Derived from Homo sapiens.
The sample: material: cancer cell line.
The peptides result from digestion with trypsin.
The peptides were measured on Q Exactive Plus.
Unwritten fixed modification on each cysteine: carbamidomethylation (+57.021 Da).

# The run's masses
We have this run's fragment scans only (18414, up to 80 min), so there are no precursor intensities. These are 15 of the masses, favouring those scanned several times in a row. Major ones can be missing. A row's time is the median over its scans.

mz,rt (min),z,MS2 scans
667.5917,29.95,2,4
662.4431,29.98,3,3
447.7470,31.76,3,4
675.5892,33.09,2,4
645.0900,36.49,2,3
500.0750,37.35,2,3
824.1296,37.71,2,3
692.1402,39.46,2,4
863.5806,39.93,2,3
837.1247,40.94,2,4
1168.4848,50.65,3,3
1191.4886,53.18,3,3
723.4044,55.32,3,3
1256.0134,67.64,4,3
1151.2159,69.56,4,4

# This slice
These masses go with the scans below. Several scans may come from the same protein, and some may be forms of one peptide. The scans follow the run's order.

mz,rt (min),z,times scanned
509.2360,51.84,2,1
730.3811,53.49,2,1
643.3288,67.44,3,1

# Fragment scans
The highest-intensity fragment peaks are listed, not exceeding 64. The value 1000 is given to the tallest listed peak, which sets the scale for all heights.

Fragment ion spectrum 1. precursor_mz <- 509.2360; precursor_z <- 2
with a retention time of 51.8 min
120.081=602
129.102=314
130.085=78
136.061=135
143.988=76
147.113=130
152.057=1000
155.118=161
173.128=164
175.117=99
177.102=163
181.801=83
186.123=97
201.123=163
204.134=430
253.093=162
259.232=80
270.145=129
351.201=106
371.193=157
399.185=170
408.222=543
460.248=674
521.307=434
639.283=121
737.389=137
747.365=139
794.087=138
Assignment: S[+79.9663]LSEIGFGK - 50% or SLS[+79.9663]EIGFGK - 50%
Source protein: Cyclin-dependent kinase 17 (CDK17, Q00537) (or a close relative)
Labelled peaks for the leading candidate:
immonium F 120.081
y1-18 129.102
y1-17 130.085
y1 147.113
internal LS-28 173.128
y2-18 186.123
internal LS 201.123
y2 204.134
a2 253.093
b3-98 270.145
y3 351.201
b4-98 399.185
y4 408.222
prec-98^2 460.248
y5 521.307
y7 737.389

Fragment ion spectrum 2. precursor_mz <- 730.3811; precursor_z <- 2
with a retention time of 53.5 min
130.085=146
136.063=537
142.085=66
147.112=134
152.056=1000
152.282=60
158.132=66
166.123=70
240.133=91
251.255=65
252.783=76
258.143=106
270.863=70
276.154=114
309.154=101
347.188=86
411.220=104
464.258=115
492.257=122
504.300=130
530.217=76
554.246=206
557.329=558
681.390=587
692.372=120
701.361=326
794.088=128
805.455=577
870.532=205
Assignment: S[+79.9663]LTAHSLLPLAEK - 80% or SLT[+79.9663]AHSLLPLAEK - 20%
Source protein: Ras GTPase-activating-like protein IQGAP3 (IQGAP3, Q86VI3)
Labelled peaks for the leading candidate:
y1-17 130.085
y1 147.112
y2-18 258.143
y2 276.154
y3 347.188
internal PLAE 411.220
b5-98 492.257
y9^2 504.300
y5 557.329
prec-98^2 681.390
b7-98 692.372
b8-98 805.455
y8 870.532

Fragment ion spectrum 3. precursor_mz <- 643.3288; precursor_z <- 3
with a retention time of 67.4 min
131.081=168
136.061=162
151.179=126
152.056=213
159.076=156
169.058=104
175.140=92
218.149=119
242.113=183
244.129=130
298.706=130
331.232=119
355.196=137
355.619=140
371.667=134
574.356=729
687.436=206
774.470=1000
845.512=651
Assignment: SAT[+79.9663]LSGSATNLASLTAALAK - 30% or SATLSGS[+79.9663]ATNLASLTAALAK - 30% or SATLSGSAT[+79.9663]NLASLTAALAK - 15% or SATLS[+79.9663]GSATNLASLTAALAK - 10%
Source protein: Kinesin-like protein KIF13B (KIF13B, Q9NQT8)
Labelled peaks for the leading candidate:
a2 131.081
b2 159.076
y2 218.149
b3-98 242.113
internal TAA 244.129
y3 331.232
b4-98 355.196
y6 574.356
y7 687.436
y8 774.470
y9 845.512

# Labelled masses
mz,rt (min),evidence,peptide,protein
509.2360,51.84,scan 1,S[+79.9663]LSEIGFGK (site uncertain),CDK17 (or a close relative)
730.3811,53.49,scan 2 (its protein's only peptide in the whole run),S[+79.9663]LTAHSLLPLAEK (site uncertain),IQGAP3 (rests on one peptide)
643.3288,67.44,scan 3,SAT[+79.9663]LSGSATNLASLTAALAK (site uncertain),KIF13B